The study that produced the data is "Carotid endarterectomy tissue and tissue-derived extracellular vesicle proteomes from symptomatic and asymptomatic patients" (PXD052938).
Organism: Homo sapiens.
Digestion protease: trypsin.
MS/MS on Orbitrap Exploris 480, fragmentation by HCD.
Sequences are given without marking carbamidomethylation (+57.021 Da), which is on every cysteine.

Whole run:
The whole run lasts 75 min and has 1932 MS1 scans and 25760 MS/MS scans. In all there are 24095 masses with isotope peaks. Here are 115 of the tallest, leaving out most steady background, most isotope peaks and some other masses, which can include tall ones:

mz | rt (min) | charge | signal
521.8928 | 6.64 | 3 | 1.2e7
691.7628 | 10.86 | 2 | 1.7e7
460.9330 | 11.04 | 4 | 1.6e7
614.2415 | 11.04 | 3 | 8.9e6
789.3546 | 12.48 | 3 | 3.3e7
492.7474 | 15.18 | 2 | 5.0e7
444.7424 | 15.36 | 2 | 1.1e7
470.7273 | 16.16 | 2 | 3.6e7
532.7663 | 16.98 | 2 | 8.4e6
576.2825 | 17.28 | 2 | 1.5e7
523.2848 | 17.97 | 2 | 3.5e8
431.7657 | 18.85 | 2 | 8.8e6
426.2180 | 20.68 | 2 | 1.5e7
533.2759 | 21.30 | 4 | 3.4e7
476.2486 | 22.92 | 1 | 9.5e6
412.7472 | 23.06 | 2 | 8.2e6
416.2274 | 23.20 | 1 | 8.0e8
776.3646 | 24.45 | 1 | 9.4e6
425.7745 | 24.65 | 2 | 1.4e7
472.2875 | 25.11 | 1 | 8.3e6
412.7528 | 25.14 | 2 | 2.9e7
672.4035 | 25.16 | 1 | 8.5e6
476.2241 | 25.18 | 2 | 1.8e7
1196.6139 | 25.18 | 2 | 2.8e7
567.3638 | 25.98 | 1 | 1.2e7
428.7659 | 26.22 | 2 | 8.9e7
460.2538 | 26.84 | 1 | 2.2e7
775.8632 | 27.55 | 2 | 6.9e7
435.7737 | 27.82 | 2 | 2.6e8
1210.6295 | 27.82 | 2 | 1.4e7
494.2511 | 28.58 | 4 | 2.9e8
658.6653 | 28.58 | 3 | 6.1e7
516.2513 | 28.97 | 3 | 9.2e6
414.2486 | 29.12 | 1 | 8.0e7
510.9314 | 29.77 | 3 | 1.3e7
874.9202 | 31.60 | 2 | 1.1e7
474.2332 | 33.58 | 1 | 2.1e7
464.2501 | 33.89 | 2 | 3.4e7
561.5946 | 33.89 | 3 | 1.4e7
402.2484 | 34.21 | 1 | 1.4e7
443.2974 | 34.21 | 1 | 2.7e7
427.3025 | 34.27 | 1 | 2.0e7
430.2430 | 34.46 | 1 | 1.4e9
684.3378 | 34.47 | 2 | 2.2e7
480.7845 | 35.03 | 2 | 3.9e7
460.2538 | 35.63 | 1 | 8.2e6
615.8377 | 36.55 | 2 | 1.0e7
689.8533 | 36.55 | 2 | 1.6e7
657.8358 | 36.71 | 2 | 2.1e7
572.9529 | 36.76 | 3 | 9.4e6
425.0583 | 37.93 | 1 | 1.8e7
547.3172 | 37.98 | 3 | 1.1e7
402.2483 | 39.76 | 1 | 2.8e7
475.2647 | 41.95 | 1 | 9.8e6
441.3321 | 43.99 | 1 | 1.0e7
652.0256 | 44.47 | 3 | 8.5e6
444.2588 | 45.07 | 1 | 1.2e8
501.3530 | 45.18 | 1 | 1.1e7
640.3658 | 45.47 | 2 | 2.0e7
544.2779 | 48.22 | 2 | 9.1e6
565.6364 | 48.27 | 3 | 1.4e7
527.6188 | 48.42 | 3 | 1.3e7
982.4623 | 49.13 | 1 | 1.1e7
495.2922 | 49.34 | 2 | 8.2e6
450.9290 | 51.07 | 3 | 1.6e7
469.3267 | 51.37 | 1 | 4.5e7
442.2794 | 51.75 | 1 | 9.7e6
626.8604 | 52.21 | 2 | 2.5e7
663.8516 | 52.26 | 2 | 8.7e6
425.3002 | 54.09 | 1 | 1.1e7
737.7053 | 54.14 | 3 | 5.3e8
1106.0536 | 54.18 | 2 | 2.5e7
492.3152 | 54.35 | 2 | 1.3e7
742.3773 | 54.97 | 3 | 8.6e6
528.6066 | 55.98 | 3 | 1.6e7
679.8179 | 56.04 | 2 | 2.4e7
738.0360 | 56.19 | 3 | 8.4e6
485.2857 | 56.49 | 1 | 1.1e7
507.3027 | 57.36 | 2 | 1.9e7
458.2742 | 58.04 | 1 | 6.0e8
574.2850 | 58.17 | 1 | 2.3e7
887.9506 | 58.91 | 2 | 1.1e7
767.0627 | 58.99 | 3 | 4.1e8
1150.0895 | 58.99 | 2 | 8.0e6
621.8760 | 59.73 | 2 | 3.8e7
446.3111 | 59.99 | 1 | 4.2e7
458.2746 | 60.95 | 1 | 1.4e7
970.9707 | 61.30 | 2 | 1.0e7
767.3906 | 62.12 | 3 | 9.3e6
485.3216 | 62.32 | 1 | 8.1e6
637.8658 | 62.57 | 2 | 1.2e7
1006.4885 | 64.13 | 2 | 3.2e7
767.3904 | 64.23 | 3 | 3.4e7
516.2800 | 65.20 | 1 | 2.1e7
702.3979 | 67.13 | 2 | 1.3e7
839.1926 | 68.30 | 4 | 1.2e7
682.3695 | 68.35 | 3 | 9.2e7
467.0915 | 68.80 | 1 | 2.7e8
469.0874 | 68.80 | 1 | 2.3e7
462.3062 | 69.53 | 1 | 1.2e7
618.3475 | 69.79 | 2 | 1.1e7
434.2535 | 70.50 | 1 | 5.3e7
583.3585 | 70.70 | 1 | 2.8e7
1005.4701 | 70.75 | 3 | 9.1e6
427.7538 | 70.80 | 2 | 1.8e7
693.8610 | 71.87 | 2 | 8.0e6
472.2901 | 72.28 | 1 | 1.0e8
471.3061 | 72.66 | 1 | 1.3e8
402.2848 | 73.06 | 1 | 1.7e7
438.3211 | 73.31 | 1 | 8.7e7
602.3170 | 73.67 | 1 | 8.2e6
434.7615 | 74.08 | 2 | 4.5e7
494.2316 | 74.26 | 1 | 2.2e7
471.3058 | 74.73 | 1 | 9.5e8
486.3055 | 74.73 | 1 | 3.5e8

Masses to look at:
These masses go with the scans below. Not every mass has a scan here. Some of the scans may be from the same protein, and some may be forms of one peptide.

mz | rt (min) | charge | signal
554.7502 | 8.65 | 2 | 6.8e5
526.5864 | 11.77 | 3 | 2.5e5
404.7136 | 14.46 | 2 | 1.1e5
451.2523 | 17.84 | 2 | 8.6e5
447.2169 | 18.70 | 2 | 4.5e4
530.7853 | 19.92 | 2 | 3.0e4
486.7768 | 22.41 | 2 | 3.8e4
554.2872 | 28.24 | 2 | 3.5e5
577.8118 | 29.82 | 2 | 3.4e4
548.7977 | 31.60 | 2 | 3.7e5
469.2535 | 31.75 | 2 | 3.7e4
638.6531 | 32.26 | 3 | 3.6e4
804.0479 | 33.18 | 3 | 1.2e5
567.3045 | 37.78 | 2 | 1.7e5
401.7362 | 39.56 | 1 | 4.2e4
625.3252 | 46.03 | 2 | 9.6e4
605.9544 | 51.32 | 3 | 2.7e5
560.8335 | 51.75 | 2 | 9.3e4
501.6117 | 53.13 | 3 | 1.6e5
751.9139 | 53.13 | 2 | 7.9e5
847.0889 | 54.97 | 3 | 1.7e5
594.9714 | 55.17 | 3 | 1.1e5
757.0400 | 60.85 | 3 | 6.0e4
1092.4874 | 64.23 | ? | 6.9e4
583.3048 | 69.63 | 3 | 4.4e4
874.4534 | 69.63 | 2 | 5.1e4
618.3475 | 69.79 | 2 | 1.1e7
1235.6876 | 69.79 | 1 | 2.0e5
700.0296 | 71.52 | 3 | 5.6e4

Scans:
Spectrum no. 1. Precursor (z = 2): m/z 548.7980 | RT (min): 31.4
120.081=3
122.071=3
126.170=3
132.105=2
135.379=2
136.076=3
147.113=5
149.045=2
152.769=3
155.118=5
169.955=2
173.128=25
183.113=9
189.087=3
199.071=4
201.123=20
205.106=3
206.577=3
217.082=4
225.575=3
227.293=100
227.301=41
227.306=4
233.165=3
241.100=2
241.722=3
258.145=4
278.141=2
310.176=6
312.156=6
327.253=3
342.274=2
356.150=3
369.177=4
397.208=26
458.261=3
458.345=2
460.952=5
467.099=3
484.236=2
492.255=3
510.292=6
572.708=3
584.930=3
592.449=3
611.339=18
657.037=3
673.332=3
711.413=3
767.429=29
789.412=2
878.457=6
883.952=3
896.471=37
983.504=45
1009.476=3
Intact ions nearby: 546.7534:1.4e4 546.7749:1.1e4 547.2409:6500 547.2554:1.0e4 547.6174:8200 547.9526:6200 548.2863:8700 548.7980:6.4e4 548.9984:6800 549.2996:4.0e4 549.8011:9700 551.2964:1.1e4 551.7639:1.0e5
Sequences that fit:
* LSEGVTISYK [firm]
Protein: Integrin beta-1 (ITGB1, P05556)
Annotation:
| m/z | ion |
|---|---|
| 136.076 | Y immonium |
| 147.113 | y1 |
| 173.128 | a2 |
| 183.113 | b2-H2O |
| 189.087 | int SE-CO |
| 199.071 | int SE-H2O |
| 201.123 | b2 |
| 217.082 | int SE |
| 258.145 | int GVT |
| 310.176 | y2 |
| 312.156 | b3-H2O |
| 369.177 | b4-H2O |
| 397.208 | y3 |
| 492.255 | y9^2+ |
| 510.292 | y4 |
| 611.339 | y5 |
| 767.429 | y7 |
| 878.457 | y8-H2O |
| 896.471 | y8 |
| 983.504 | y9 |

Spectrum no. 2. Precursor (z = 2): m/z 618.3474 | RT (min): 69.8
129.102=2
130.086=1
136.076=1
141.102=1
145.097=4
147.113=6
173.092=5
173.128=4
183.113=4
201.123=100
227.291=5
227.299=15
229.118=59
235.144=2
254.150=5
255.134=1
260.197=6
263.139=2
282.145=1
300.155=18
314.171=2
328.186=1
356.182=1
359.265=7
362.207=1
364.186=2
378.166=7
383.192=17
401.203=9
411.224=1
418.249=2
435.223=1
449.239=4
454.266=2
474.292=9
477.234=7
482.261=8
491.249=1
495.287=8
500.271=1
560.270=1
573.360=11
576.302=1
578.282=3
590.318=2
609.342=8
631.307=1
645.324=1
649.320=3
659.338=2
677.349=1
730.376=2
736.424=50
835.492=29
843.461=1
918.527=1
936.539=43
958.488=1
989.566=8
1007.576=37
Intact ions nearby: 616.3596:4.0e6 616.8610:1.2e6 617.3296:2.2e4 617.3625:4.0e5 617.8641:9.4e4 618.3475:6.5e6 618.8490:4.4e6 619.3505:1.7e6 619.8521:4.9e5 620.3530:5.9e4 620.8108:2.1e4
Sequences that fit:
* DLATVYVDVLK [firm]
Protein: Apolipoprotein A-I (APOA1, P02647)
Annotation:
| m/z | ion |
|---|---|
| 129.102 | y1-H2O |
| 130.086 | y1-NH3 |
| 136.076 | Y immonium |
| 145.097 | int AT-CO |
| 147.113 | y1 |
| 173.092 | int AT |
| 201.123 | a2 |
| 229.118 | b2 |
| 235.144 | int VY-CO |
| 260.197 | y2 |
| 263.139 | int VY |
| 282.145 | b3-H2O |
| 300.155 | b3 |
| 314.171 | int VDV |
| 328.186 | int DVL |
| 359.265 | y3 |
| 362.207 | int VYV |
| 364.186 | int TVY |
| 378.166 | int YVD |
| 383.192 | b4-H2O |
| 401.203 | b4 |
| 418.249 | y7^2+ |
| 435.223 | int ATVY |
| 474.292 | y4 |
| 477.234 | int VYVD |
| 482.261 | b5-H2O |
| 495.287 | y9-H2O^2+ |
| 500.271 | b5 |
| 573.360 | y5 |
| 609.342 | precursor-H2O^2+ |
| 645.324 | b6-H2O |
| 736.424 | y6 |
| 835.492 | y7 |
| 918.527 | y8-H2O |
| 936.539 | y8 |
| 958.488 | b9-H2O |
| 989.566 | y9-H2O |
| 1007.576 | y9 |

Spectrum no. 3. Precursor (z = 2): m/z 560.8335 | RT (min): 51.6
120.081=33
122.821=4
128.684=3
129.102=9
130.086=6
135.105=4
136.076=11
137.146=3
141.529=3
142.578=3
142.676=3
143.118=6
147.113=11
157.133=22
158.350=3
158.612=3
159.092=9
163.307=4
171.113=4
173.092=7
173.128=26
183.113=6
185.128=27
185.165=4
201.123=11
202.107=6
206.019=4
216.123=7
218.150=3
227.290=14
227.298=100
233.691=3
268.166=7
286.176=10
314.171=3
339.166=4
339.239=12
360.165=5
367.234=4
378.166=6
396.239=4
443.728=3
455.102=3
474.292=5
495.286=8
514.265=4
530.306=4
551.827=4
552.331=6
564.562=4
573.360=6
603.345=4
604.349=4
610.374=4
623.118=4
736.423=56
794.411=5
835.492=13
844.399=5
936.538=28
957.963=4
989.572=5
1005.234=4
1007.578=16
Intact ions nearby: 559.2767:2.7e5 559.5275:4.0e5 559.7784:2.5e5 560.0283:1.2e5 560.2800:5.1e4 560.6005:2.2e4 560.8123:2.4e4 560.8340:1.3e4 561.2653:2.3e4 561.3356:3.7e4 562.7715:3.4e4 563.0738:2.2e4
Against scan 2, this peptide measures about 115.03 Da lighter. Shared peaks include scan 2's y1, y4, y5, y6, y7, y8 and y9. Shifted by that mass: that scan's b3 to 185.128 (b2 here), b4 to 286.176 (b3 here).
Sequences that fit:
* LATVYVDVLK [firm]
Protein: Apolipoprotein A-I (APOA1, P02647)
Annotation:
| m/z | ion |
|---|---|
| 129.102 | y1-H2O |
| 130.086 | y1-NH3 |
| 136.076 | Y immonium |
| 147.113 | y1 |
| 157.133 | a2 |
| 173.092 | int AT |
| 173.128 | int TV-CO |
| 183.113 | int TV-H2O |
| 185.128 | b2 |
| 201.123 | int TV |
| 268.166 | b3-H2O |
| 286.176 | b3 |
| 314.171 | int VDV |
| 367.234 | b4-H2O |
| 378.166 | int YVD |
| 474.292 | y4 |
| 495.286 | y9-H2O^2+ |
| 551.827 | precursor-H2O^2+ |
| 573.360 | y5 |
| 736.423 | y6 |
| 835.492 | y7 |
| 936.538 | y8 |
| 989.572 | y9-H2O |
| 1007.578 | y9 |

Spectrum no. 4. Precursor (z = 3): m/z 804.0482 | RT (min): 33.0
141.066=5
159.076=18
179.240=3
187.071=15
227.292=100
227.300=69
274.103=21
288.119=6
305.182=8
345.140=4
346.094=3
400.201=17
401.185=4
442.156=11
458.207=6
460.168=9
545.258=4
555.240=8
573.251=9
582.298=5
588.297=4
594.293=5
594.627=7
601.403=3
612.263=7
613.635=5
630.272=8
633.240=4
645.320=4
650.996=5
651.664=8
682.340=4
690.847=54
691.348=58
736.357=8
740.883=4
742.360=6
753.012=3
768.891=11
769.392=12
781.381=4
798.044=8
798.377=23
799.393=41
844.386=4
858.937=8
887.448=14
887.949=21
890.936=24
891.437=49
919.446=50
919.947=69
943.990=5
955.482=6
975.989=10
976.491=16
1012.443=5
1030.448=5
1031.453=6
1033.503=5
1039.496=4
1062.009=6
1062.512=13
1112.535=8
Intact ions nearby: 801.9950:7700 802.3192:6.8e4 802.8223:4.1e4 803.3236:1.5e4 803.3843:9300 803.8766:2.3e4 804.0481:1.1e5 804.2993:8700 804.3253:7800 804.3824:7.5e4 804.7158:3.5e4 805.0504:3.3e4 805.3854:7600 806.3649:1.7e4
Sequences that fit:
* GETGDLGPM(ox)GVPGRDGVPGGPGETGK [firm]
Protein: Collagen alpha-3(VI) chain (COL6A3, P12111)
Annotation:
| m/z | ion |
|---|---|
| 159.076 | a2 |
| 187.071 | b2 |
| 274.103 | int TGD |
| 288.119 | b3 |
| 305.182 | y3 |
| 345.140 | b4 |
| 400.201 | y9^2+ |
| 401.185 | int PM(ox)GV |
| 442.156 | b5-H2O |
| 460.168 | b5 |
| 545.258 | a6 |
| 555.240 | b6-H2O |
| 573.251 | b6 |
| 582.298 | int PGRDGV |
| 588.297 | y6 |
| 612.263 | b7-H2O |
| 630.272 | b7 |
| 645.320 | y7 |
| 690.847 | y15^2+ |
| 691.348 | y15^2+ 13C |
| 768.891 | y17^2+ |
| 769.392 | y17^2+ 13C |
| 781.381 | y9-H2O |
| 798.044 | precursor-H2O^3+ |
| 798.377 | precursor-NH3^3+ |
| 799.393 | y9 |
| 858.937 | y19-CH4SO^2+ |
| 887.448 | y20-CH4SO^2+ |
| 887.949 | y20-CH4SO^2+ 13C |
| 890.936 | y19^2+ |
| 891.437 | y19^2+ 13C |
| 919.446 | y20^2+ |
| 919.947 | y20^2+ 13C |
| 943.990 | y21-CH4SO^2+ |
| 955.482 | y11 |
| 975.989 | y21^2+ |
| 976.491 | y21^2+ 13C |
| 1012.443 | b11-H2O |
| 1030.448 | b11 |
| 1031.453 | b11 13C |
| 1033.503 | y22^2+ |
| 1062.009 | y23^2+ |
| 1062.512 | y23^2+ 13C |
| 1112.535 | y24^2+ |

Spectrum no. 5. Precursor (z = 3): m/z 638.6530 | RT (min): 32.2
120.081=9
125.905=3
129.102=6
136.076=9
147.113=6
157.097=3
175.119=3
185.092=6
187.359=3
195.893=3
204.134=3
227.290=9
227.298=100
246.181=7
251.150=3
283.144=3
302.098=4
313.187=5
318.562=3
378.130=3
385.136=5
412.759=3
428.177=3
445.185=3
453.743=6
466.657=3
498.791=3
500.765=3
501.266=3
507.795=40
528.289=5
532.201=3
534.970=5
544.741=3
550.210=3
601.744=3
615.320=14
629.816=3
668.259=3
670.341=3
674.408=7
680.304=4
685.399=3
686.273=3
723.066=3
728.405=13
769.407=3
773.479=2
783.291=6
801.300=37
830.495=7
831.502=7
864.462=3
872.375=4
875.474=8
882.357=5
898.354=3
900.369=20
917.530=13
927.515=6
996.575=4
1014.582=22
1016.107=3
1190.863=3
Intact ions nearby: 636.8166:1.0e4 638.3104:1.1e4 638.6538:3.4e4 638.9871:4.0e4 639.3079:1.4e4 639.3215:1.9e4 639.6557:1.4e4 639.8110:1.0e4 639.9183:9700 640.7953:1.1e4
Sequences that fit:
* ASHTSDSDVPSGVTEVVVK [firm]
Protein: Clusterin (CLU, P10909)
Annotation:
| m/z | ion |
|---|---|
| 129.102 | y1-H2O |
| 147.113 | y1 |
| 246.181 | y2 |
| 498.791 | y10-H2O^2+ |
| 507.795 | y10^2+ |
| 668.259 | b7-H2O |
| 674.408 | y6 |
| 686.273 | b7 |
| 773.479 | y7 |
| 783.291 | b8-H2O |
| 801.300 | b8 |
| 830.495 | y8 |
| 831.502 | y8 13C |
| 872.375 | a9 |
| 882.357 | b9-H2O |
| 900.369 | b9 |
| 917.530 | y9 |
| 996.575 | y10-H2O |
| 1014.582 | y10 |

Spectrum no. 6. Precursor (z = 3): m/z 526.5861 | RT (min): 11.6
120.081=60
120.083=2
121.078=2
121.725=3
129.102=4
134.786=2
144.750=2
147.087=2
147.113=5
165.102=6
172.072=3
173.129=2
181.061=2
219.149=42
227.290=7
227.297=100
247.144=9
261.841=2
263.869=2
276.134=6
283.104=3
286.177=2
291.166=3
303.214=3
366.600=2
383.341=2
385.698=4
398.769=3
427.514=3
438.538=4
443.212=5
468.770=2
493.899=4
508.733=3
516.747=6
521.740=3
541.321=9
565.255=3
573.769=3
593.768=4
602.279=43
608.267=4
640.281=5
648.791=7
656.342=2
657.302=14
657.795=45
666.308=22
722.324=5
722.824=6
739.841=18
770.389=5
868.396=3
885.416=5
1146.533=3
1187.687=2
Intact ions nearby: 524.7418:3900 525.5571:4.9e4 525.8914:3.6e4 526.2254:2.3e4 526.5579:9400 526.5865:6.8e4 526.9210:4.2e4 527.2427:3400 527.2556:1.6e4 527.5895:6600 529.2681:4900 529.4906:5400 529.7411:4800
Sequences that fit:
* VFQGNFDNDTHRK [firm]
Protein: EGF-like repeat and discoidin I-like domain-containing protein 3 (EDIL3, O43854)
Annotation:
| m/z | ion |
|---|---|
| 120.081 | F immonium |
| 129.102 | y1-H2O |
| 147.113 | y1 |
| 172.072 | int GN |
| 219.149 | a2 |
| 247.144 | b2 |
| 276.134 | int FQ |
| 303.214 | y2 |
| 385.698 | y6^2+ |
| 443.212 | y7^2+ |
| 516.747 | y8^2+ |
| 541.321 | y4 |
| 565.255 | y9-NH3^2+ |
| 573.769 | y9^2+ |
| 593.768 | y10-NH3^2+ |
| 602.279 | y10^2+ |
| 656.342 | y5 |
| 657.302 | y11-H2O^2+ |
| 657.795 | y11-NH3^2+ |
| 666.308 | y11^2+ |
| 739.841 | y12^2+ |
| 770.389 | y6 |
| 868.396 | y7-NH3 |
| 885.416 | y7 |
| 1146.533 | y9 |

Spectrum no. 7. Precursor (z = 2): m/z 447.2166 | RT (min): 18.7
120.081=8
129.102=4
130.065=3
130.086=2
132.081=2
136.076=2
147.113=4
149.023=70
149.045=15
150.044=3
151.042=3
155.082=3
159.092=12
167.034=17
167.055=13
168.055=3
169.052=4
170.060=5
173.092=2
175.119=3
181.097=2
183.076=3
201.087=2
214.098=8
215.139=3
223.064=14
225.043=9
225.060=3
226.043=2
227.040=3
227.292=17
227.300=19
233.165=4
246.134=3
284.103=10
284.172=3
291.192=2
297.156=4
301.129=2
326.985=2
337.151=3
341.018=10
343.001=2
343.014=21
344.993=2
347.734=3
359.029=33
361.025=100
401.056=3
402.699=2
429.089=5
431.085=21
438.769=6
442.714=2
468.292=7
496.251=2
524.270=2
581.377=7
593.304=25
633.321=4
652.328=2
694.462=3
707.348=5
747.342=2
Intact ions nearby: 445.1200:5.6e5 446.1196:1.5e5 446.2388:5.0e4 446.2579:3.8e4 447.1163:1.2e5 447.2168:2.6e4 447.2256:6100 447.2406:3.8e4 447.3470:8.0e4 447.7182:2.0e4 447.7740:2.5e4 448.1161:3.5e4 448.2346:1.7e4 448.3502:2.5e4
Sequences that fit:
* WNPSYAR [tentative]
Protein: Lactadherin (MFGE8, Q08431), if the peptide is right
Annotation:
| m/z | ion |
|---|---|
| 136.076 | Y immonium |
| 159.092 | W immonium |
| 175.119 | y1 |
| 284.103 | b2-NH3 |
| 297.156 | y5^2+ |
| 301.129 | b2 |
| 496.251 | y4 |
| 593.304 | y5 |
| 707.348 | y6 |

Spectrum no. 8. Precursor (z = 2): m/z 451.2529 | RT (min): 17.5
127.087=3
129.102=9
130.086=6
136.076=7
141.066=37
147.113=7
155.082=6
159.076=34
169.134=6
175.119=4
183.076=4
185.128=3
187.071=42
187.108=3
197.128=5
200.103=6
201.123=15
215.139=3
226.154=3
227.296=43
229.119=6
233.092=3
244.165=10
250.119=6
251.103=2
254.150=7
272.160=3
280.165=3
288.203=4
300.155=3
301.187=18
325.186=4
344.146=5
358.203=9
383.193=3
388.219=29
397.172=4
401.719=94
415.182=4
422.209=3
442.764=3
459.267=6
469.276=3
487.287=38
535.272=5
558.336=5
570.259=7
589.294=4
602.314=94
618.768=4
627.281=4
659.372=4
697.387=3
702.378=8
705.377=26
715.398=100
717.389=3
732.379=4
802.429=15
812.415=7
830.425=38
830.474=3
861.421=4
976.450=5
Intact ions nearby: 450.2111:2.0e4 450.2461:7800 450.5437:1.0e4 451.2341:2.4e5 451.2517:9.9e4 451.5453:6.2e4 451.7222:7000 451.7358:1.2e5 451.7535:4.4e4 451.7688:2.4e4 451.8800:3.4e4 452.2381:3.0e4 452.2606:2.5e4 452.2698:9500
Sequences that fit:
* VPGIDATTK [firm]
Protein: Neuroblast differentiation-associated protein AHNAK (AHNAK, Q09666)
Annotation:
| m/z | ion |
|---|---|
| 129.102 | y1-H2O |
| 130.086 | y1-NH3 |
| 147.113 | y1 |
| 169.134 | a2 |
| 197.128 | b2 |
| 226.154 | a3 |
| 254.150 | b3 |
| 300.155 | int IDA |
| 383.193 | int PGID |
| 401.719 | y8^2+ |
| 535.272 | y5 |
| 705.377 | y7 |
| 802.429 | y8 |

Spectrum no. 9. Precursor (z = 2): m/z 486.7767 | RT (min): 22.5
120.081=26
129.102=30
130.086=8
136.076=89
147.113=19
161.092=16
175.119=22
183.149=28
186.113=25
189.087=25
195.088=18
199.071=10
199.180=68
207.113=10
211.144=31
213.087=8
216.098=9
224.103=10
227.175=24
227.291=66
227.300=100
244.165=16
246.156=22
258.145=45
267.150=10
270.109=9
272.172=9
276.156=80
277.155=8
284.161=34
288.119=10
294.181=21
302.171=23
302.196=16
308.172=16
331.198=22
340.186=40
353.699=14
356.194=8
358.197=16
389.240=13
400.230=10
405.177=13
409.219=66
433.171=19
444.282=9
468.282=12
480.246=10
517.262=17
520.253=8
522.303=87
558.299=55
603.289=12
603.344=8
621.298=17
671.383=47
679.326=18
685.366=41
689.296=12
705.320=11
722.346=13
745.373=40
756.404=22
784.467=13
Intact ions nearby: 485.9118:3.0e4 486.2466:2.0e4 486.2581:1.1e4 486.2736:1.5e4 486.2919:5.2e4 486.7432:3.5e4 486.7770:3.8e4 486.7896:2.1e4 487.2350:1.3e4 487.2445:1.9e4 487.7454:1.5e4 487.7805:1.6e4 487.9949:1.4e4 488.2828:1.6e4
Sequences that fit:
* TSLLASGAPR [firm]
Protein: Integrin alpha-L (ITGAL, P20701)
Annotation:
| m/z | ion |
|---|---|
| 161.092 | a2 |
| 175.119 | y1 |
| 189.087 | b2 |
| 272.172 | y2 |
| 284.161 | b3-H2O |
| 302.171 | b3 |
| 400.230 | y4 |
| 468.282 | b5-H2O |
| 558.299 | y6 |
| 671.383 | y7 |
| 784.467 | y8 |
Likely interfering peptide: LGHPDTLNQGEFK, charge 3, m/z 485.91; its peaks: y1 147.113, y2 294.181, b3 308.172, y4 480.246, b5 520.253, b6 621.298, y6 722.346

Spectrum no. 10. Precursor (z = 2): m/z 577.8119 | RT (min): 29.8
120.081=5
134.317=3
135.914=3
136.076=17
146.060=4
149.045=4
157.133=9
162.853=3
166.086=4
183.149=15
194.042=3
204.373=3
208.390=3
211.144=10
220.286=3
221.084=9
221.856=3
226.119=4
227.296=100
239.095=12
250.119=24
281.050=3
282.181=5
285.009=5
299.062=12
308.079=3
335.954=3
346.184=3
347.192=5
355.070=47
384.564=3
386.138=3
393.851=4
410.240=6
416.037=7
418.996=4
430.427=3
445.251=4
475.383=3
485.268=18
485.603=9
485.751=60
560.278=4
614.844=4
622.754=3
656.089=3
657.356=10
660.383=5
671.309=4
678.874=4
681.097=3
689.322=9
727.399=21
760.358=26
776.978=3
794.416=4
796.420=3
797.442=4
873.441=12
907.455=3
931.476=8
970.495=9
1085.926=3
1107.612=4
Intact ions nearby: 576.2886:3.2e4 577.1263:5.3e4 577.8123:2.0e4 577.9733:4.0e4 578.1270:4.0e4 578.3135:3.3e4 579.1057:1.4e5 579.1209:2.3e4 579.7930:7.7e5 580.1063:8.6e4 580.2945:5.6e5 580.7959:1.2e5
Sequences that fit:
* LAPLAEDVRGN [firm]
Protein: Apolipoprotein A-IV (APOA4, P06727)
Annotation:
| m/z | ion |
|---|---|
| 157.133 | a2 |
| 282.181 | b3 |
| 346.184 | y3 |
| 445.251 | y4 |
| 485.751 | y9^2+ |
| 560.278 | y5 |
| 671.309 | y6-H2O |
| 689.322 | y6 |
| 760.358 | y7 |
| 873.441 | y8 |
| 970.495 | y9 |

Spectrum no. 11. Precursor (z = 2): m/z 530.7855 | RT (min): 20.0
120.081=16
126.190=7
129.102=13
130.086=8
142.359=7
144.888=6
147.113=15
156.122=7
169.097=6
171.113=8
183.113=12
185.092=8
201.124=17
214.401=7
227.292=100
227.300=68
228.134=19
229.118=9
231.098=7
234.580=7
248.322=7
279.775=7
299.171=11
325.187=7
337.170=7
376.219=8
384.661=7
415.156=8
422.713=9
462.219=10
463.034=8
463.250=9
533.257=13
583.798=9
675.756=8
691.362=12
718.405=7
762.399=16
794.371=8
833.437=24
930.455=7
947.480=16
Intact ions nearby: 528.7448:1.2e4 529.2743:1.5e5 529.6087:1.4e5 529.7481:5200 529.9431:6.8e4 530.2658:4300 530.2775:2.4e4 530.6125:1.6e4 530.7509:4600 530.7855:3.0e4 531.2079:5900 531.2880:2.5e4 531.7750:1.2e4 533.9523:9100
Sequences that fit:
* LNAADLSTQK [firm]
Protein: Olfactomedin-like protein 2B (OLFML2B, Q68BL8)
Annotation:
| m/z | ion |
|---|---|
| 129.102 | y1-H2O |
| 130.086 | y1-NH3 |
| 147.113 | y1 |
| 228.134 | b2 |
| 299.171 | b3 |
| 376.219 | y3 |
| 463.250 | y4 |
| 691.362 | y6 |
| 762.399 | y7 |
| 833.437 | y8 |
| 930.455 | y9-NH3 |
| 947.480 | y9 |

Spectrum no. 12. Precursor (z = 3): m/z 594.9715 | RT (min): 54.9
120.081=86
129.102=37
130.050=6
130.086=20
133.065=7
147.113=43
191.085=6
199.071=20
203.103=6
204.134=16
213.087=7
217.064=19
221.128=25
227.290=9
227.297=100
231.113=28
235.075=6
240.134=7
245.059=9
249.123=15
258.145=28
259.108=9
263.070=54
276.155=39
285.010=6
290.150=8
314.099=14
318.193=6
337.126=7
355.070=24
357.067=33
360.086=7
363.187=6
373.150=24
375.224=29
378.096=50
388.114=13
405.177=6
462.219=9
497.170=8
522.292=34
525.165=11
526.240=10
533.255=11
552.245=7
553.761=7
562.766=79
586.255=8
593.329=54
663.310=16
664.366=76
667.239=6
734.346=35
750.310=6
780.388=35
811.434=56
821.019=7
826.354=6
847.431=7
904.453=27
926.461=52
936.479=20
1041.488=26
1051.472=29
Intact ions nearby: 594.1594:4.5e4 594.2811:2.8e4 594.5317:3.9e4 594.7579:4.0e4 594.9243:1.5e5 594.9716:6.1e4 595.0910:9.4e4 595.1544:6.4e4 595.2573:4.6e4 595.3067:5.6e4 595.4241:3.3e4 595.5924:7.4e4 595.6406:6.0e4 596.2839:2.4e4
Sequences that fit:
* HVVSLEDVGLADSQWK [good]
Protein: Thrombospondin-2 (THBS2, P35442)
Annotation:
| m/z | ion |
|---|---|
| 129.102 | y1-H2O |
| 130.086 | y1-NH3 |
| 147.113 | y1 |
| 318.193 | b3-H2O |
| 663.310 | y5 |
| 734.346 | y6 |
| 780.388 | b7 |
| 847.431 | y7 |
| 904.453 | y8 |
| 936.479 | b9 |

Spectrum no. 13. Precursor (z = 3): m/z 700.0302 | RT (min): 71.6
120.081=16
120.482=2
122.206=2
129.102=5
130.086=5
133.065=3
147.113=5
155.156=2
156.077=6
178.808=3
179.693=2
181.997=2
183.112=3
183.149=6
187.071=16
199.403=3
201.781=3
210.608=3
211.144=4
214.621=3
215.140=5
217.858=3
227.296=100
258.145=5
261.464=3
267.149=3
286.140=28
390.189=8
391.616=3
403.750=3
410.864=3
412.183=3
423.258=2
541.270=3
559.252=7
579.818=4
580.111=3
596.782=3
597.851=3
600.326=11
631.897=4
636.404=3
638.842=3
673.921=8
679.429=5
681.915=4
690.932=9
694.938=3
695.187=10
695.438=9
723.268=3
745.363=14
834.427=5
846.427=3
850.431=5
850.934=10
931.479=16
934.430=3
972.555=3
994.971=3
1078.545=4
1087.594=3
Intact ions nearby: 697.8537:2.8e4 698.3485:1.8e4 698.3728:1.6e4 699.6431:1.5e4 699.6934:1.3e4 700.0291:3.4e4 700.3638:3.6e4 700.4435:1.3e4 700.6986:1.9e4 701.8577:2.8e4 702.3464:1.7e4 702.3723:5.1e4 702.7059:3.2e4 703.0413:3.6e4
Sequences that fit:
* GEVLPLPEANFPSFPLPHH [firm]
Protein: Histidine-rich glycoprotein (HRG, P04196)
Annotation:
| m/z | ion |
|---|---|
| 120.081 | F immonium |
| 156.077 | y1 |
| 187.071 | b2 |
| 258.145 | a3 |
| 286.140 | b3 |
| 390.189 | y3 |
| 412.183 | int PEAN |
| 559.252 | int PEANF |
| 600.326 | y5 |
| 745.363 | y13^2+ |
| 834.427 | y7 |
| 850.431 | y15^2+ |
| 850.934 | y15^2+ 13C |
| 931.479 | y8 |
| 1078.545 | y9 |

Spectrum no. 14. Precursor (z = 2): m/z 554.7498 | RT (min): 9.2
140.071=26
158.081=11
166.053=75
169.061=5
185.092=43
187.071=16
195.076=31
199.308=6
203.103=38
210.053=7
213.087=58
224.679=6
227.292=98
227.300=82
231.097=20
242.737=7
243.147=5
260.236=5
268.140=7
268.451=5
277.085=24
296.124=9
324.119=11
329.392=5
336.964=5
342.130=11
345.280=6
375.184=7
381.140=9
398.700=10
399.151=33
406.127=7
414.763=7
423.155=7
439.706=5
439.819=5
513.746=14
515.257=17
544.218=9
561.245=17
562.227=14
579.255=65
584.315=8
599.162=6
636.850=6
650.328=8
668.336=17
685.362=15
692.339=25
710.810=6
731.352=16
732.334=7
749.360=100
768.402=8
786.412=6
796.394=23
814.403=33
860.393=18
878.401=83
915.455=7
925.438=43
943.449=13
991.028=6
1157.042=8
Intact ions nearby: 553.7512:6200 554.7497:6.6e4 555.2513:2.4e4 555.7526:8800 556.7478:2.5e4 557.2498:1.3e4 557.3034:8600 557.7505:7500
Sequences that fit:
* ETEGLRQEM(ox) [firm]
Protein: Apolipoprotein A-I (APOA1, P02647)
Annotation:
| m/z | ion |
|---|---|
| 166.053 | y1 |
| 169.061 | int EG-H2O |
| 187.071 | int EG |
| 203.103 | a2 |
| 213.087 | b2-H2O |
| 231.097 | b2 |
| 277.085 | y2-H2O |
| 342.130 | b3-H2O |
| 375.184 | y6^2+ |
| 398.700 | b7-H2O^2+ |
| 399.151 | b4-H2O |
| 406.127 | y3-NH3 |
| 423.155 | y3 |
| 439.706 | y7^2+ |
| 515.257 | y4-CH4SO |
| 561.245 | y4-H2O |
| 562.227 | y4-NH3 |
| 579.255 | y4 |
| 668.336 | b6-H2O |
| 685.362 | y6-CH4SO |
| 692.339 | y5 |
| 731.352 | y6-H2O |
| 732.334 | y6-NH3 |
| 749.360 | y6 |
| 786.412 | a7 |
| 796.394 | b7-H2O |
| 814.403 | b7 |
| 860.393 | y7-H2O |
| 878.401 | y7 |
| 915.455 | a8 |
| 925.438 | b8-H2O |
| 943.449 | b8 |

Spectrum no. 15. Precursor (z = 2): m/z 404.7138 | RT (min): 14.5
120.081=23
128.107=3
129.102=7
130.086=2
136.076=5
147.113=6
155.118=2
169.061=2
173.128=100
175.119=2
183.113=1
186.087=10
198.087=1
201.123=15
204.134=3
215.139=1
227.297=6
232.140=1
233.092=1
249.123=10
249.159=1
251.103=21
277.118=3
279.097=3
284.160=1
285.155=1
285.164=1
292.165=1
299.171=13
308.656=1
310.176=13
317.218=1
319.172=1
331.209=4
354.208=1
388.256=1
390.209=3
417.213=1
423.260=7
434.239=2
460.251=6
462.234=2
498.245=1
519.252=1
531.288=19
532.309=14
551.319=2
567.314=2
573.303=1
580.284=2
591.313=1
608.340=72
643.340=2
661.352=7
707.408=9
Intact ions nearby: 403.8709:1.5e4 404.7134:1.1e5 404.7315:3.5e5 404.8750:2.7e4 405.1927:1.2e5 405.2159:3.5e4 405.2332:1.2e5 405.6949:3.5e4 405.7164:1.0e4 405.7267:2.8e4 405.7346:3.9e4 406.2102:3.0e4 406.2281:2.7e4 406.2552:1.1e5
Sequences that fit:
* FEGSALGK [good]
Protein: Apolipoprotein A-I (APOA1, P02647)
Annotation:
| m/z | ion |
|---|---|
| 120.081 | F immonium |
| 129.102 | y1-H2O |
| 130.086 | y1-NH3 |
| 147.113 | y1 |
| 204.134 | y2 |
| 249.123 | a2 |
| 277.118 | b2 |
| 317.218 | y3 |
| 388.256 | y4 |
| 532.309 | y6 |
| 643.340 | y7-H2O |
| 661.352 | y7 |

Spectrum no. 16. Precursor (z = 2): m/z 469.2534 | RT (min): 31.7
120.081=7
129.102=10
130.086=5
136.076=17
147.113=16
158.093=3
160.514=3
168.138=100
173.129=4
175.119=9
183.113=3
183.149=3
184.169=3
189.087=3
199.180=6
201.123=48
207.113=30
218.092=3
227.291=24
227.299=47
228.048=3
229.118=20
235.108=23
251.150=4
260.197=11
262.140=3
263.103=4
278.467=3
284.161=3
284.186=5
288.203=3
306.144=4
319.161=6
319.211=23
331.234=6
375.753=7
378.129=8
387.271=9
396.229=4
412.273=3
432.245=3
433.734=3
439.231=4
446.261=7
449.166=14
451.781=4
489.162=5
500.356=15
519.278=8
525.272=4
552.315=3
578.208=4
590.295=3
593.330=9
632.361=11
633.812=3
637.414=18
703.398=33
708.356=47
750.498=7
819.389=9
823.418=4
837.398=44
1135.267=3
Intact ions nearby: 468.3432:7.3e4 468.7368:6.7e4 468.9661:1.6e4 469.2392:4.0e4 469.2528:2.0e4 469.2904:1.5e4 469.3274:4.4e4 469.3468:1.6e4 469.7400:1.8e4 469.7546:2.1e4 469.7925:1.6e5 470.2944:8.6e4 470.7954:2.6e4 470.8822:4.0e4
Sequences that fit:
* AYALSLGDK [firm]
Protein: Complement C5 (C5, P01031)
Annotation:
| m/z | ion |
|---|---|
| 129.102 | y1-H2O |
| 130.086 | y1-NH3 |
| 136.076 | Y immonium |
| 147.113 | y1 |
| 207.113 | a2 |
| 235.108 | b2 |
| 262.140 | y2 |
| 306.144 | b3 |
| 319.161 | y3 |
| 432.245 | y4 |
| 433.734 | y8^2+ |
| 519.278 | y5 |
| 632.361 | y6 |
| 703.398 | y7 |

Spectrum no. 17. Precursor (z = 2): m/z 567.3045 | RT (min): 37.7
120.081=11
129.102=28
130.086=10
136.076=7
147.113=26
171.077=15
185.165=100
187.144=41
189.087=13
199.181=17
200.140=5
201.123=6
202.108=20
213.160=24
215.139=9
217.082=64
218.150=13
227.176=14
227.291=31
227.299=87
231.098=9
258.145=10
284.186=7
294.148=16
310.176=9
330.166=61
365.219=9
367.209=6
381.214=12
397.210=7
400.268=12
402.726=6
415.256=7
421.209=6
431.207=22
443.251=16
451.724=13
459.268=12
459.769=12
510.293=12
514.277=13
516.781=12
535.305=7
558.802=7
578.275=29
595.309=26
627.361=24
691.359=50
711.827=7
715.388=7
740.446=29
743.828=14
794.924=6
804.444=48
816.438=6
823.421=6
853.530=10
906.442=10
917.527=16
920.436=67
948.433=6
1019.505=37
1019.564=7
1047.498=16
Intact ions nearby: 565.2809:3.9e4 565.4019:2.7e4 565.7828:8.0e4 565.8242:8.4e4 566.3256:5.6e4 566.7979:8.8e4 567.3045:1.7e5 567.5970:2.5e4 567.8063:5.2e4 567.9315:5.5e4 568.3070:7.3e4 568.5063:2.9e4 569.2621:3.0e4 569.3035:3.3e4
Sequences that fit:
* TDILLFHM(ox)K [firm]
Protein: Collagen alpha-2(VI) chain (COL6A2, P12110)
Annotation:
| m/z | ion |
|---|---|
| 120.081 | F immonium |
| 129.102 | y1-H2O |
| 130.086 | y1-NH3 |
| 147.113 | y1 |
| 189.087 | a2 |
| 217.082 | b2 |
| 294.148 | y2 |
| 330.166 | b3 |
| 367.209 | y3-CH4SO |
| 402.726 | y6^2+ |
| 415.256 | a4 |
| 431.207 | y3 |
| 443.251 | b4 |
| 459.268 | y7^2+ |
| 459.769 | y7^2+ 13C |
| 514.277 | y4-CH4SO |
| 516.781 | y8^2+ |
| 535.305 | precursor-CH4SO^2+ |
| 578.275 | y4 |
| 627.361 | y5-CH4SO |
| 691.359 | y5 |
| 740.446 | y6-CH4SO |
| 804.444 | y6 |
| 853.530 | y7-CH4SO |
| 917.527 | y7 |

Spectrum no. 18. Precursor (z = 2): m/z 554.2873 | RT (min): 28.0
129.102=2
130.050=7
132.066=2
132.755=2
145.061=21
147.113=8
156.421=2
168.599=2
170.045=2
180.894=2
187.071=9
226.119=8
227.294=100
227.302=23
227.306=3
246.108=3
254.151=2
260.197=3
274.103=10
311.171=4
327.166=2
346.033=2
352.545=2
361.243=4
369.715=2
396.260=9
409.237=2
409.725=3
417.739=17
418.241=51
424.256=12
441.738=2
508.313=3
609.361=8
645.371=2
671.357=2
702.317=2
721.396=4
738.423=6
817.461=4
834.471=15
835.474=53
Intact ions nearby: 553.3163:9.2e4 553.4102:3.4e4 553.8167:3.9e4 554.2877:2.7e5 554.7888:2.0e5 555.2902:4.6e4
Sequences that fit:
* SGEPQTFTLK [firm]
Protein: Integrin beta-1 (ITGB1, P05556)
Annotation:
| m/z | ion |
|---|---|
| 129.102 | y1-H2O |
| 145.061 | b2 |
| 147.113 | y1 |
| 246.108 | a3 |
| 260.197 | y2 |
| 274.103 | b3 |
| 327.166 | int PQT |
| 361.243 | y3 |
| 417.739 | y7^2+ |
| 508.313 | y4 |
| 609.361 | y5 |
| 834.471 | y7 |

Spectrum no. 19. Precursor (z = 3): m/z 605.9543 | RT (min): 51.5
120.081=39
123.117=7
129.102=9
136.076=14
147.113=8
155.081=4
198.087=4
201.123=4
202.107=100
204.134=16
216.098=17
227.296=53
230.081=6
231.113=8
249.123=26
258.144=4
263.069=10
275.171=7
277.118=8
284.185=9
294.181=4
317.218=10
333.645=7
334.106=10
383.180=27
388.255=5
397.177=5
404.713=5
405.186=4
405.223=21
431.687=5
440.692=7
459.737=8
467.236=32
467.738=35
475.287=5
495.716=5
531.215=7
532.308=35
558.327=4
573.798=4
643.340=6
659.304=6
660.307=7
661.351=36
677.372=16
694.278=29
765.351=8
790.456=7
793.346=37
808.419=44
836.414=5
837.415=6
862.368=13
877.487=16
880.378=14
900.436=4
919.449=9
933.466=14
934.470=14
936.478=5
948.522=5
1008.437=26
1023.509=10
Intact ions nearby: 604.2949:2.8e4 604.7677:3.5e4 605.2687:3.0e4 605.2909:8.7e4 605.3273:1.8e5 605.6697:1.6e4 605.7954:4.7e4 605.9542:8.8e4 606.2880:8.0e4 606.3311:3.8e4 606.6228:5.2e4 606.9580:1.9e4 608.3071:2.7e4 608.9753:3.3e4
Relative to scan 15, this peptide measures about 1007.43 Da heavier. The peaks in common include that scan's y1, y2, y3, y4, y6 and y7.
Sequences that fit:
* DSGRDYVSQFEGSALGK [firm]
Protein: Apolipoprotein A-I (APOA1, P02647)
Annotation:
| m/z | ion |
|---|---|
| 120.081 | F immonium |
| 129.102 | y1-H2O |
| 136.076 | Y immonium |
| 147.113 | y1 |
| 198.087 | int SQ-H2O |
| 204.134 | y2 |
| 216.098 | int SQ |
| 249.123 | int FE-CO |
| 258.144 | y6-NH3^2+ |
| 277.118 | int FE |
| 317.218 | y3 |
| 388.255 | y4 |
| 397.177 | b7^2+ |
| 404.713 | y8^2+ |
| 431.687 | b8-H2O^2+ |
| 440.692 | b8^2+ |
| 459.737 | y9-H2O^2+ |
| 475.287 | y5 |
| 495.716 | b9-H2O^2+ |
| 531.215 | b5 |
| 532.308 | y6 |
| 643.340 | y7-H2O |
| 661.351 | y7 |
| 694.278 | b6 |
| 765.351 | a7 |
| 793.346 | b7 |
| 808.419 | y8 |
| 862.368 | b8-H2O |
| 880.378 | b8 |
| 919.449 | y9-NH3 |
| 936.478 | y9 |
| 1008.437 | b9 |
| 1023.509 | y10 |

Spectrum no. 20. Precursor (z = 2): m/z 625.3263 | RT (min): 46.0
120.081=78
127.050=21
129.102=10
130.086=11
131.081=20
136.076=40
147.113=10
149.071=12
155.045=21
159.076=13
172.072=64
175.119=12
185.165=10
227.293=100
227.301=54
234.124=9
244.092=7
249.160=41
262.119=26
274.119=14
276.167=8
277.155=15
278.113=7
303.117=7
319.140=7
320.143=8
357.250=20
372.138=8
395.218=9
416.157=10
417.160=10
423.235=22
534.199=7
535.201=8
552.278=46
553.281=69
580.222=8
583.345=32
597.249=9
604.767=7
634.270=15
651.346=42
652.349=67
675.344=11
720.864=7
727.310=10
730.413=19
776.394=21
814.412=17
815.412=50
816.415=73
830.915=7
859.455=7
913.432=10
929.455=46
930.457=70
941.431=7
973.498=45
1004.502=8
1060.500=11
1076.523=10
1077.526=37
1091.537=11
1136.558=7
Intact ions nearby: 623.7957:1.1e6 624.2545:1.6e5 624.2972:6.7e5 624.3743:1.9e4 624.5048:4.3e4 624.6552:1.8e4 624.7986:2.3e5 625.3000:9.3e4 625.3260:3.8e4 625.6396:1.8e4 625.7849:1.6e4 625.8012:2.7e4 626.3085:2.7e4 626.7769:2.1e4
Sequences that fit:
* LYNEFPEPIK [firm]
Protein: Ras-related protein Rab-7a (RAB7A, P51149)
Annotation:
| m/z | ion |
|---|---|
| 120.081 | F immonium |
| 129.102 | y1-H2O |
| 130.086 | y1-NH3 |
| 136.076 | Y immonium |
| 147.113 | y1 |
| 249.160 | a2 |
| 277.155 | b2 |
| 357.250 | y3 |
| 583.345 | y5 |
| 730.413 | y6 |
| 859.455 | y7 |
| 973.498 | y8 |
| 1136.558 | y9 |

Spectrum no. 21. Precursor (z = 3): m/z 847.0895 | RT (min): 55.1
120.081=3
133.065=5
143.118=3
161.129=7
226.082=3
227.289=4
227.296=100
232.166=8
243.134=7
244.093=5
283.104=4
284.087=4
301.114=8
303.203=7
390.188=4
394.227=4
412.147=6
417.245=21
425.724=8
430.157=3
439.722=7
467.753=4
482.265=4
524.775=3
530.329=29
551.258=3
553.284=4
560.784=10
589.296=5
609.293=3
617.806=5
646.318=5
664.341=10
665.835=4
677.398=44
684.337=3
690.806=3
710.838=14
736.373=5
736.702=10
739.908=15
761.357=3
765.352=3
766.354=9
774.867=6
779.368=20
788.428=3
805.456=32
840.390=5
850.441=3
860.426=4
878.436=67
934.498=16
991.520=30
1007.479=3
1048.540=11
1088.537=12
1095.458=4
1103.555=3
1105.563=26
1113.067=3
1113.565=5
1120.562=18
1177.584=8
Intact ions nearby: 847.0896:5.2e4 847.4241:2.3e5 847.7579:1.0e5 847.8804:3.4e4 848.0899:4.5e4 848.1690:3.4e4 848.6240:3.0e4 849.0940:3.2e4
Sequences that fit:
* (ac)-MLVETGFCRVGQAGLELLSSSDK [tentative]
Protein: Putative uncharacterized protein FLJ45256 (Q6ZSR6), if the peptide is right
Annotation:
| m/z | ion |
|---|---|
| 120.081 | F immonium |
| 439.722 | y8^2+ |
| 524.775 | y10^2+ |
| 609.293 | b10-H2O^2+ |
| 710.838 | b12^2+ |
| 766.354 | b14-NH3^2+ |
| 774.867 | b14^2+ |
| 860.426 | y16^2+ |
| 878.436 | y8 |
| 991.520 | y9 |
| 1048.540 | y10 |

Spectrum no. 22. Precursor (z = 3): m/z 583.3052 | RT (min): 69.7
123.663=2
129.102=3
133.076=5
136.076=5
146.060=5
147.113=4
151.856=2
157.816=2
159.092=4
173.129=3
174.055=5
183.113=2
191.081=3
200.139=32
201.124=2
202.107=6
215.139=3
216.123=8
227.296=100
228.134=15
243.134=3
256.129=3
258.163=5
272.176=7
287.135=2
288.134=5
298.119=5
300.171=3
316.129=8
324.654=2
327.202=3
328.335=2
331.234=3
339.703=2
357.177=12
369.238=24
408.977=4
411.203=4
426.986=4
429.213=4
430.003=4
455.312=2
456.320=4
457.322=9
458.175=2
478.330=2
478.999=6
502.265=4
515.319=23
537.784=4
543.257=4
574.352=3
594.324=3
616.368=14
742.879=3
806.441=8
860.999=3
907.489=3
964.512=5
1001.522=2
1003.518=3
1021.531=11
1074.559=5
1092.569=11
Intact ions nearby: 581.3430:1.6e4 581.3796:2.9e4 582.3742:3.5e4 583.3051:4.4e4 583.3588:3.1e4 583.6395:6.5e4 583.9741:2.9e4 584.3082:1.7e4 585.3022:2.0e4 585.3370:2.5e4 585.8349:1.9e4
Sequences that fit:
* NLEWIAGGTW(kyn)TPSALK [good]
Protein: Collagen alpha-2(VI) chain (COL6A2, P12110)
Annotation:
| m/z | ion |
|---|---|
| 129.102 | y1-H2O |
| 147.113 | y1 |
| 159.092 | W immonium |
| 200.139 | a2 |
| 201.124 | y4-NH3^2+ |
| 228.134 | b2 |
| 256.129 | int PSA |
| 258.163 | y5^2+ |
| 287.135 | int AGGT |
| 300.171 | y6-NH3^2+ |
| 331.234 | y3 |
| 357.177 | b3 |
| 411.203 | int LEW-H2O |
| 429.213 | int LEW |
| 502.265 | y10-H2O^2+ |
| 515.319 | y5 |
| 537.784 | y11-H2O^2+ |
| 543.257 | b4 |
| 594.324 | y12-H2O^2+ |
| 616.368 | y6 |
| 806.441 | y7 |
| 907.489 | y8 |
| 964.512 | y9 |
| 1003.518 | y10-H2O |
| 1021.531 | y10 |
| 1074.559 | y11-H2O |
| 1092.569 | y11 |

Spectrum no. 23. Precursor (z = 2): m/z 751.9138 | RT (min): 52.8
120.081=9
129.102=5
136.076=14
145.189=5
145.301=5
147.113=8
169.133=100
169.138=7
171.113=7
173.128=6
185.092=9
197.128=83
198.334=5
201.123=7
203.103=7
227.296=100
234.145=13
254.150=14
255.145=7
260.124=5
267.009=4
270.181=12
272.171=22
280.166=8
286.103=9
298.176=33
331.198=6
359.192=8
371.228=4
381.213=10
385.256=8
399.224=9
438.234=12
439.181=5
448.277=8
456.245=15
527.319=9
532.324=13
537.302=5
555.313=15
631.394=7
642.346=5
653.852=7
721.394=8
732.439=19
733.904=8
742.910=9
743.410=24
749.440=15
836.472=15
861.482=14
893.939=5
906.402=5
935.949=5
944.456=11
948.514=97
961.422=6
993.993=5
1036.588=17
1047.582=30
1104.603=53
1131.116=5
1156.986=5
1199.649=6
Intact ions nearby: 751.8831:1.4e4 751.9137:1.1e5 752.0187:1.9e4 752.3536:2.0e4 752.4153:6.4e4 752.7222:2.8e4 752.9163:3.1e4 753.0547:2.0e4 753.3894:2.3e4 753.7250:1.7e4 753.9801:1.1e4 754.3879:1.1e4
Sequences that fit:
* PVTTGVSETVFLPR [firm]
Protein: HLA class II histocompatibility antigen, DR alpha chain (HLA-DRA, P01903)
Annotation:
| m/z | ion |
|---|---|
| 120.081 | F immonium |
| 169.133 | a2 |
| 173.128 | int VT-CO |
| 185.092 | int TT-H2O |
| 197.128 | b2 |
| 201.123 | int VT |
| 203.103 | int TT |
| 255.145 | y2-NH3 |
| 260.124 | int TTG |
| 270.181 | a3 |
| 272.171 | y2 |
| 280.166 | b3-H2O |
| 298.176 | b3 |
| 359.192 | int VTTG |
| 371.228 | a4 |
| 381.213 | b4-H2O |
| 385.256 | y3 |
| 399.224 | b4 |
| 438.234 | b5-H2O |
| 456.245 | b5 |
| 527.319 | a6 |
| 532.324 | y4 |
| 537.302 | b6-H2O |
| 555.313 | b6 |
| 631.394 | y5 |
| 642.346 | b7 |
| 653.852 | y12^2+ |
| 732.439 | y6 |
| 742.910 | precursor-H2O^2+ |
| 861.482 | y7 |
| 948.514 | y8 |
| 1047.582 | y9 |
| 1104.603 | y10 |

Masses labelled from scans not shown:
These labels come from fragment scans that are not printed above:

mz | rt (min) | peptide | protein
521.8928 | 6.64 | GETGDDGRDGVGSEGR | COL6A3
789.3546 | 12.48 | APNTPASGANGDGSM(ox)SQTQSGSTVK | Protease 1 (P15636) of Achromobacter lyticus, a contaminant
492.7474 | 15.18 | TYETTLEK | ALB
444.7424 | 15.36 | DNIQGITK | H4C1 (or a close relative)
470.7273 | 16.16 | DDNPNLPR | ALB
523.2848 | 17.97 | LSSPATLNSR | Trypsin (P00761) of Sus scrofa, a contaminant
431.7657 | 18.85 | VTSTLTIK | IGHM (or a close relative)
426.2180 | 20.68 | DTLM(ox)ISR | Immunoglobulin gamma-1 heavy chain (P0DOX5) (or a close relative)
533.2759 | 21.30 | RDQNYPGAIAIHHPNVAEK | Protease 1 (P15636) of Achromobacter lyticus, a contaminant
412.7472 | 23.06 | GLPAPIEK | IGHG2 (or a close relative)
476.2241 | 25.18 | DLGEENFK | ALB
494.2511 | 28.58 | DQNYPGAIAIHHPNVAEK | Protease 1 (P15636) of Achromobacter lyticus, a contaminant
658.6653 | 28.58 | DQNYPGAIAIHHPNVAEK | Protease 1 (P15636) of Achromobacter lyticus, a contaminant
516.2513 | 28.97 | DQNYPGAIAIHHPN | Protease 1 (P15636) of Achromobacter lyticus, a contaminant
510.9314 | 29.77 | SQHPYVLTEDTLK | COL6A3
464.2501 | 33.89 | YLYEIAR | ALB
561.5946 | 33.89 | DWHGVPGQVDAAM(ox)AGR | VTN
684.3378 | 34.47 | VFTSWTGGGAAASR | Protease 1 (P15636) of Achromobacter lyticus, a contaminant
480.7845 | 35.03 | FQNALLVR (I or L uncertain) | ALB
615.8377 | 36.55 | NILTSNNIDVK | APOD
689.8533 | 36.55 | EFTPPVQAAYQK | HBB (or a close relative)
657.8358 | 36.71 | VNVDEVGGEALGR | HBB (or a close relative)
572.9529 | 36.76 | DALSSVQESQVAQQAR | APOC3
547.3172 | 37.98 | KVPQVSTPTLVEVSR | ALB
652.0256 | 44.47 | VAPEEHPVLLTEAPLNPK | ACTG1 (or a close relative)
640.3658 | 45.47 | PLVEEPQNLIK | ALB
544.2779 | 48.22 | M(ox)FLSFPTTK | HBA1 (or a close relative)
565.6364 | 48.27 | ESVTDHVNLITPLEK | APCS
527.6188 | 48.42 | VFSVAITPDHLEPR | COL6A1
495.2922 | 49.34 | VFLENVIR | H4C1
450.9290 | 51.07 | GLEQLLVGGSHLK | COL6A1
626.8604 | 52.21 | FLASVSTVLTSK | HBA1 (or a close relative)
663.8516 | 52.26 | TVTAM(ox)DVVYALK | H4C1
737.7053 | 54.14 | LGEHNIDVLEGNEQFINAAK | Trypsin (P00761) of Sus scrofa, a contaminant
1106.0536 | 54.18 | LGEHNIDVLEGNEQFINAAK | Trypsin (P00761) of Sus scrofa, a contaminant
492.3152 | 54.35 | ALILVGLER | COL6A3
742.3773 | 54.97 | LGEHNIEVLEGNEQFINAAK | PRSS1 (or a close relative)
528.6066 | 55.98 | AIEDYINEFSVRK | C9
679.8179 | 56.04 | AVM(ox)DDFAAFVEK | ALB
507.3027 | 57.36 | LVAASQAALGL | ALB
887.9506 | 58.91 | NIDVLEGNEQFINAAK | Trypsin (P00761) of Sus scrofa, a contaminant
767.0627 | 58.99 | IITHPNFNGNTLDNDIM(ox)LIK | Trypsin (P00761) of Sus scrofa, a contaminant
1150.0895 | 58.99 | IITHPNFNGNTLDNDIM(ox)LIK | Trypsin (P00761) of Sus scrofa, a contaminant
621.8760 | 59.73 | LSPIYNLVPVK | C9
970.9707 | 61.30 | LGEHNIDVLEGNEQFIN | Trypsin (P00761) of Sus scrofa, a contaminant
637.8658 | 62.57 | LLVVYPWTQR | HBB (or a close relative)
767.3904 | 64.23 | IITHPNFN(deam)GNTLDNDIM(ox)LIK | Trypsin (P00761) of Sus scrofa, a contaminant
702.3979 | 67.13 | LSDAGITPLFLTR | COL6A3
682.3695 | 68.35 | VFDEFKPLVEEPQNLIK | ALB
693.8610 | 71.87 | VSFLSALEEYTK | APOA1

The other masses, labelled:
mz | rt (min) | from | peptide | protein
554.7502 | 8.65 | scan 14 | ETEGLRQEM(ox) | APOA1
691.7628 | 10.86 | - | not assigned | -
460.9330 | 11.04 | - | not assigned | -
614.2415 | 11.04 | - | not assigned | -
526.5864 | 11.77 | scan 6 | VFQGNFDNDTHRK | EDIL3
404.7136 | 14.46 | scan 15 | FEGSALGK | APOA1
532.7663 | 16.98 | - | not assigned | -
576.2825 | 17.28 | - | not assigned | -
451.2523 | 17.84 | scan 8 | VPGIDATTK | AHNAK
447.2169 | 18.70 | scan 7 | WNPSYAR (only a guess) | MFGE8, if the peptide is right
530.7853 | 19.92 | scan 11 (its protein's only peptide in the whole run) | LNAADLSTQK | OLFML2B (rests on one peptide)
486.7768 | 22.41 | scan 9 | TSLLASGAPR | ITGAL
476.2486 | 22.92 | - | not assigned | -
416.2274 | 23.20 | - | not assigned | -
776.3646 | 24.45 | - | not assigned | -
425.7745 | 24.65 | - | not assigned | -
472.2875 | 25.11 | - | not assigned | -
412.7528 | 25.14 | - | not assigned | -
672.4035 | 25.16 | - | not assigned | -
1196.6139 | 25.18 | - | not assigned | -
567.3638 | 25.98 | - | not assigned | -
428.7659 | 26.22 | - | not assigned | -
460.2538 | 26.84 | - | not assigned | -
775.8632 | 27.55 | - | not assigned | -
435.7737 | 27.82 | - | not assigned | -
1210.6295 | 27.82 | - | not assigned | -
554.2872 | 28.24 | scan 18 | SGEPQTFTLK | ITGB1
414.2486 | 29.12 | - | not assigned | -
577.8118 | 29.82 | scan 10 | LAPLAEDVRGN | APOA4
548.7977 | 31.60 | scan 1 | LSEGVTISYK | ITGB1
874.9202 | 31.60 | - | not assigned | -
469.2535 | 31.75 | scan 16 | AYALSLGDK | C5
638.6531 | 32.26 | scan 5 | ASHTSDSDVPSGVTEVVVK | CLU
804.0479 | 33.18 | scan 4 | GETGDLGPM(ox)GVPGRDGVPGGPGETGK | COL6A3
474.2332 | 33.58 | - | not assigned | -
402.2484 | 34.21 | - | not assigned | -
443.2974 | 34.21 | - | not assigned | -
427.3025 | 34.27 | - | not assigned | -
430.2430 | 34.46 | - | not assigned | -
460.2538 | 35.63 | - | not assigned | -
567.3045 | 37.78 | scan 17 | TDILLFHM(ox)K | COL6A2
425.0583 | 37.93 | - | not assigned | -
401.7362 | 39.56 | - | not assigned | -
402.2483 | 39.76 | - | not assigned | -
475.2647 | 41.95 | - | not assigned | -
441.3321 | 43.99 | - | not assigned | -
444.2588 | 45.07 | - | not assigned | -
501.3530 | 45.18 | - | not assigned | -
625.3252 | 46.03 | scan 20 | LYNEFPEPIK | RAB7A
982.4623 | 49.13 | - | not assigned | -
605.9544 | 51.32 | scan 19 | DSGRDYVSQFEGSALGK | APOA1
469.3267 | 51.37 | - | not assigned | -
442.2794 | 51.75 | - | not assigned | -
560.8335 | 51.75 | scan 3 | LATVYVDVLK | APOA1
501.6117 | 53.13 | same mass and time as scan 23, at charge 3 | PVTTGVSETVFLPR | HLA-DRA
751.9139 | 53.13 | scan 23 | PVTTGVSETVFLPR | HLA-DRA
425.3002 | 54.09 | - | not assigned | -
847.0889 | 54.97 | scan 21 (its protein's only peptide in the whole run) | (ac)-MLVETGFCRVGQAGLELLSSSDK (uncertain) | Putative uncharacterized protein FLJ45256 (Q6ZSR6), if the peptide is right (rests on one peptide)
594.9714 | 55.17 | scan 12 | HVVSLEDVGLADSQWK | THBS2
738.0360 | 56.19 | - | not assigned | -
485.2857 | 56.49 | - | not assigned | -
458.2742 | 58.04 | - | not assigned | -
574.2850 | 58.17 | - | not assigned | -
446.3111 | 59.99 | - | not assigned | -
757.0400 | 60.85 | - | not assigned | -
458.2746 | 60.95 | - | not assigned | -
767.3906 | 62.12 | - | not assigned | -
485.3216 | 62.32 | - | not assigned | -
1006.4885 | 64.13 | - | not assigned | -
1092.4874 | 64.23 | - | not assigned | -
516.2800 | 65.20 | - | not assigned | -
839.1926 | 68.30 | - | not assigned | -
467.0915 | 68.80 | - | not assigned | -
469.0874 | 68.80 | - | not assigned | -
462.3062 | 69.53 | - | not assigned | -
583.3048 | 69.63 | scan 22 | NLEWIAGGTW(kyn)TPSALK | COL6A2
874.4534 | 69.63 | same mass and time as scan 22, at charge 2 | NLEWIAGGTW(kyn)TPSALK | COL6A2
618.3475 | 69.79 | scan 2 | DLATVYVDVLK | APOA1
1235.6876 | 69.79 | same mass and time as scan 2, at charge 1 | DLATVYVDVLK | APOA1
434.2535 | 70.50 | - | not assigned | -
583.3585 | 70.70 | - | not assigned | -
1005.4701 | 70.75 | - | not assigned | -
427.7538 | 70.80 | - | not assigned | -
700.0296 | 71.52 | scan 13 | GEVLPLPEANFPSFPLPHH | HRG
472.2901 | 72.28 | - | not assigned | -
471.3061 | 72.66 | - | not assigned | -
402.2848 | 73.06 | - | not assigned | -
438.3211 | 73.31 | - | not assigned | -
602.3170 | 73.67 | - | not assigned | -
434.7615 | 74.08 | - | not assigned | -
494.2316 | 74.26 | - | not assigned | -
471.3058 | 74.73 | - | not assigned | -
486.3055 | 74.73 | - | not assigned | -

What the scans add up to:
- Scans 1 and 18: 2 peptides of Integrin beta-1 (ITGB1, P05556). These scans cover residues 125-134 and 389-398 of its 798 residues.
- Scans 2, 3, 14, 15 and 19: 5 peptides of Apolipoprotein A-I (APOA1, P02647). These scans cover residues 37-64 and 102-110 of its 267 residues.
- Scans 17 and 22: 2 peptides of Collagen alpha-2(VI) chain (COL6A2, P12110). These scans cover residues 63-71 and 693-708 of its 1019 residues.